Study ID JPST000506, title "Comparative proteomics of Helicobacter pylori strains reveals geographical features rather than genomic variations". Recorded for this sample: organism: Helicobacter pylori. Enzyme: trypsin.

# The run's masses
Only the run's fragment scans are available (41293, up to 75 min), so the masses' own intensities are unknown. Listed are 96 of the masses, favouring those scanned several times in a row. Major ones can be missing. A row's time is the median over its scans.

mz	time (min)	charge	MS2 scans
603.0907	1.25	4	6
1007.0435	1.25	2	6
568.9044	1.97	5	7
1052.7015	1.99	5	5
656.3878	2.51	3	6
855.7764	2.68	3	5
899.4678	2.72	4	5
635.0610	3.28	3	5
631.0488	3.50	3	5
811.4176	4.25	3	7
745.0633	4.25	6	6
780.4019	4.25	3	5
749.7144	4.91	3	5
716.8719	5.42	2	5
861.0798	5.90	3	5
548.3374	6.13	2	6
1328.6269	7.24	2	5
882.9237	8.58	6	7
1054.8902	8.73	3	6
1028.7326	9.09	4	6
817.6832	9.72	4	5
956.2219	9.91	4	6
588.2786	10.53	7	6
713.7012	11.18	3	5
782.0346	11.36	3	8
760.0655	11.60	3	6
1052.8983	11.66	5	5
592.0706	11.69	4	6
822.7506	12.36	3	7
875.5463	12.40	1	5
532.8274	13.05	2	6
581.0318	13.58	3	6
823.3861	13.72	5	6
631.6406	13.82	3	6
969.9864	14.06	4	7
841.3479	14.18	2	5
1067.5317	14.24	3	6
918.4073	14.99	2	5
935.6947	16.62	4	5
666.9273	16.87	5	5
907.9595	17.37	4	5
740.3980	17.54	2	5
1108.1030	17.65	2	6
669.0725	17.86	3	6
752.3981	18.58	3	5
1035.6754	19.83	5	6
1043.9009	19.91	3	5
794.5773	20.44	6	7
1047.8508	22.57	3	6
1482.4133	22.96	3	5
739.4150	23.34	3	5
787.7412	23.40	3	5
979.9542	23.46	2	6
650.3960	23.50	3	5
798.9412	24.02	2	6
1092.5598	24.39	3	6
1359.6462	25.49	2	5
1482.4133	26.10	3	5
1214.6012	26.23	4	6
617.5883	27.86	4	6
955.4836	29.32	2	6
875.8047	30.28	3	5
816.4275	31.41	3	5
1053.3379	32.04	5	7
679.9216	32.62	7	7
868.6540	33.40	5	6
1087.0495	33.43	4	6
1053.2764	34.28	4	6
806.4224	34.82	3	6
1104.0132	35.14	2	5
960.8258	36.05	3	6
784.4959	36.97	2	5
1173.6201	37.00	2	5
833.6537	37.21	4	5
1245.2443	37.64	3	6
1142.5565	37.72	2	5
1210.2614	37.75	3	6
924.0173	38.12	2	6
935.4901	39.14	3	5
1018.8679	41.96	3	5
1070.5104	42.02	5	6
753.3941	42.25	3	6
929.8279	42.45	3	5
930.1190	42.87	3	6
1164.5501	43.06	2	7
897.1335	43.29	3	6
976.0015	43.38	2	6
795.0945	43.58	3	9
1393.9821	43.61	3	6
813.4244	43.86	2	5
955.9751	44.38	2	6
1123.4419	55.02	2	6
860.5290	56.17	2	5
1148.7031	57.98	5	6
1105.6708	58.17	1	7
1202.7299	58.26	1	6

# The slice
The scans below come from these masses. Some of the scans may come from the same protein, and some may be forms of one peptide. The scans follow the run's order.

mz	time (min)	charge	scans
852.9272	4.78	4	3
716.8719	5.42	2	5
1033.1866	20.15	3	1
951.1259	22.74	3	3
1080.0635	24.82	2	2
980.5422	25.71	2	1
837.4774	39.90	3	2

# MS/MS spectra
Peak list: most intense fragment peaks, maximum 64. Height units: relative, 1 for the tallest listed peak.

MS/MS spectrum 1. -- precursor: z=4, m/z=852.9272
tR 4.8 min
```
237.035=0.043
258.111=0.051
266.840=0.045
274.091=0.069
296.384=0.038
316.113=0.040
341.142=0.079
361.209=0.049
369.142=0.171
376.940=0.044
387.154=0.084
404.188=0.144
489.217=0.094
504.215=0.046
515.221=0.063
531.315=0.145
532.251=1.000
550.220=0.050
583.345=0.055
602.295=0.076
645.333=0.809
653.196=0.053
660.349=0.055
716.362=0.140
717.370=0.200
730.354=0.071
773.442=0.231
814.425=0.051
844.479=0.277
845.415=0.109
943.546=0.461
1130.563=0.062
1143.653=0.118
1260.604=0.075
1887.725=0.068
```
Peak assignments: 361.21 = y3; 531.32 = y5; 660.35 = y6; 773.44 = y7; 844.48 = y8; 943.55 = y9; 1143.65 = y11; 489.22 = b4; 602.30 = b5; 730.35 = b6
Best candidate: LM[+15.9949]NNLQSQC[+57.0215]TSNINSITQMASIVALEGLVDK (fairly confident)

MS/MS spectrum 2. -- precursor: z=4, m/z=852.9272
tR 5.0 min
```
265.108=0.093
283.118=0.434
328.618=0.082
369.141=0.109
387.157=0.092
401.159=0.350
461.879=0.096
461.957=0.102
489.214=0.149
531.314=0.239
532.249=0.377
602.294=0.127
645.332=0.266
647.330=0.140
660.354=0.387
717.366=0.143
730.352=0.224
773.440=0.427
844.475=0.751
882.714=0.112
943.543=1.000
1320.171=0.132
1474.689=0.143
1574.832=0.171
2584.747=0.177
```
The same precursor as scan 1 and at about the same time. Shared peaks include scan 1's b4, b5, b6, y5, y6, y7, y8 and y9.
Peak assignments: 531.31 = y5; 660.35 = y6; 773.44 = y7; 844.48 = y8; 943.54 = y9; 1574.83 = y15; 489.21 = b4; 602.29 = b5; 730.35 = b6
Best candidate: LM[+15.9949]NNLQSQC[+57.0215]TSNINSITQMASIVALEGLVDK (fairly confident)

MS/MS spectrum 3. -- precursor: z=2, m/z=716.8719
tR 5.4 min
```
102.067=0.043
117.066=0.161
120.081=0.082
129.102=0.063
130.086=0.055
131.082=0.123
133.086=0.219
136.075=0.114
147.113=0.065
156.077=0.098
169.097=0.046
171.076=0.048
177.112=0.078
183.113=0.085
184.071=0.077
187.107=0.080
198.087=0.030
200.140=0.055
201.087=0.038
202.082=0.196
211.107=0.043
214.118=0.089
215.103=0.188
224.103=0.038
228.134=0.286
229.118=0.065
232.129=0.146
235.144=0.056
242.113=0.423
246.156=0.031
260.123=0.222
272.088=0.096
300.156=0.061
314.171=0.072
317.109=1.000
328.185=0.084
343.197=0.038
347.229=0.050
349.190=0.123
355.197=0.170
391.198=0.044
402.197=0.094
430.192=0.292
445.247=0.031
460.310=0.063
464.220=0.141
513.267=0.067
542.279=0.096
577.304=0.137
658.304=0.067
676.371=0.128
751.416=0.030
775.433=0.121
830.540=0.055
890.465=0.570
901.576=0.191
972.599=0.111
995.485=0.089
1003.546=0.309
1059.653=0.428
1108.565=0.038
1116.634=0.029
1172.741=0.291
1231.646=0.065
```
Peak assignments: 147.11 = y1; 349.19 = y3; 464.22 = y4; 577.30 = y5; 676.37 = y6; 775.43 = y7; 890.47 = y8; 1003.55 = y9; 1116.63 = y10; 1231.65 = y11; 202.08 = b2; 317.11 = b3; 430.19 = b4; 658.30 = b6; 129.10 = y1-H2O; 130.09 = y1-NH3; 200.14 = y2-H2O; 184.07 = b2-H2O; 117.07 = a1; 402.20 = a4; 187.11 = internal DV-CO; 215.10 = internal DV; 229.12 = internal DL; 314.17 = internal DVV; 328.19 = internal IDV
Best candidate: [+57.0215]-SGDLIDVVLDMAK (leaning)

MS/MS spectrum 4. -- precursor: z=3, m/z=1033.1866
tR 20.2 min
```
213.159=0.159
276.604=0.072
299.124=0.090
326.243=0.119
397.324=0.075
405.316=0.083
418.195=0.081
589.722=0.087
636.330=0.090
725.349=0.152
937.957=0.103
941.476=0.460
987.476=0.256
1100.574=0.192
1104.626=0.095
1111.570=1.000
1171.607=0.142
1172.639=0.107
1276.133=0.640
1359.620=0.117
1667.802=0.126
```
Peak assignments: 636.33 = y5; 941.48 = y8; 1111.57 = y10; 1667.80 = y17; 725.35 = b6; 987.48 = b8; 1100.57 = b9; 1171.61 = b10; 213.16 = internal VI
Best candidate: ENRLPDYVIAC[+57.0215]VGGGSNAIGIFSAFLNDK (fairly confident)

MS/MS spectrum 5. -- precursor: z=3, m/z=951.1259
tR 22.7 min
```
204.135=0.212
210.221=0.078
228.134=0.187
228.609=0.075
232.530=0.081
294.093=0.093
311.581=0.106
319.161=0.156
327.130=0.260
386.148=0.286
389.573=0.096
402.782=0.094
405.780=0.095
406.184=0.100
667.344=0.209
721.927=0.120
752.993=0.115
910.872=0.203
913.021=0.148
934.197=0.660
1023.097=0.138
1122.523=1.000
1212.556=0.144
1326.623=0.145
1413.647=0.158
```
Peak assignments: 204.14 = y2; 319.16 = y3; 1122.52 = y10; 1326.62 = y12; 1413.65 = y13; 228.13 = b2; 667.34 = b6; 1212.56 = b11; 327.13 = internal PND; 386.15 = internal PC[+57.0215]Q
Best candidate: INPNDLPDFDALISGFPC[+57.0215]QAFSIN[+0.9840]GK (fairly confident)

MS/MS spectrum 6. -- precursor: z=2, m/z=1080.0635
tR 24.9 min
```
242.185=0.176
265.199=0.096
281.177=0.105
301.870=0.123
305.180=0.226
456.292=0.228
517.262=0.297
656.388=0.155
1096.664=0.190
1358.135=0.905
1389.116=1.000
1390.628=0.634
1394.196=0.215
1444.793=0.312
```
Peak assignments: 456.29 = y4; 1096.66 = y10; 1444.79 = y14
Best candidate: AYFGEFGGSFVSELLVPALR (tentative)

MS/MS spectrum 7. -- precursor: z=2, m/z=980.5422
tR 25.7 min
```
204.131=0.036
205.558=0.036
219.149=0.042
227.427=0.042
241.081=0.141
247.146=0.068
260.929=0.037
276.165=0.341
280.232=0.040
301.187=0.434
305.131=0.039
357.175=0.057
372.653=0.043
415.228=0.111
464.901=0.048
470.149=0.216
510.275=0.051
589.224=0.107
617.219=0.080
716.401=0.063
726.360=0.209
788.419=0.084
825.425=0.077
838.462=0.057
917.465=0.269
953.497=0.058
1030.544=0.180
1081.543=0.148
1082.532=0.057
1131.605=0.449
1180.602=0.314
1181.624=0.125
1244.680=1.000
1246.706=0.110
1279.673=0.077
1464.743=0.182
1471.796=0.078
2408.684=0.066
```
Peak assignments: 276.17 = y2; 788.42 = y7; 917.47 = y8; 1030.54 = y9; 1131.61 = y10; 1244.68 = y11; 1471.80 = y13; 247.15 = b2; 716.40 = b6; 219.15 = a2; 357.18 = internal LEN
Best candidate: VFLENILTLENAVLDTR (confident)

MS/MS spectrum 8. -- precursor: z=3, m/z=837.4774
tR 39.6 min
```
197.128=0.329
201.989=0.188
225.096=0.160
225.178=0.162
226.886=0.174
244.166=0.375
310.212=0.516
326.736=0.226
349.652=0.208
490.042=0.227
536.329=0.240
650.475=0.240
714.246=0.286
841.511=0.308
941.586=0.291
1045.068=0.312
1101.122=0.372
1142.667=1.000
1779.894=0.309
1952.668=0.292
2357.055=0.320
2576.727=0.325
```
Peak assignments: 244.17 = y2; 841.51 = y7; 1142.67 = y10; 1101.12 = y20++; 310.21 = b3
Best candidate: LPVLSTLDSISLEAMVDILQKPK (tentative)

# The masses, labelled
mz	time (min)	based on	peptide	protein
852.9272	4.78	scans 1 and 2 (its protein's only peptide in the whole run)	LM[+15.9949]NNLQSQC[+57.0215]TSNINSITQMASIVALEGLVDK	Aminotransferase (A0AAD1DEH0) (rests on one peptide)
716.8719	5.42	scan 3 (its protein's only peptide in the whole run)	[+57.0215]-SGDLIDVVLDMAK (uncertain)	HP_0031, if the peptide is right (rests on one peptide)
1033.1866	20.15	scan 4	ENRLPDYVIAC[+57.0215]VGGGSNAIGIFSAFLNDK	trpB
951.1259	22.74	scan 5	INPNDLPDFDALISGFPC[+57.0215]QAFSIN[+0.9840]GK	Cytosine-specific methyltransferase (A0AAW9KF21)
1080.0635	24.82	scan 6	AYFGEFGGSFVSELLVPALR (uncertain)	trpB, if the peptide is right
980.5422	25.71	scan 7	VFLENILTLENAVLDTR	Cytosine-specific methyltransferase (A0AAW9KF21)
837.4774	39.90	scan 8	LPVLSTLDSISLEAMVDILQKPK (uncertain)	clpX, if the peptide is right

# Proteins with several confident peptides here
- Scans 5 and 7: 2 peptides of Cytosine-specific methyltransferase (RGC63_06170, A0AAW9KF21). These scans cover residues 57-82 and 216-232 of its 318 residues.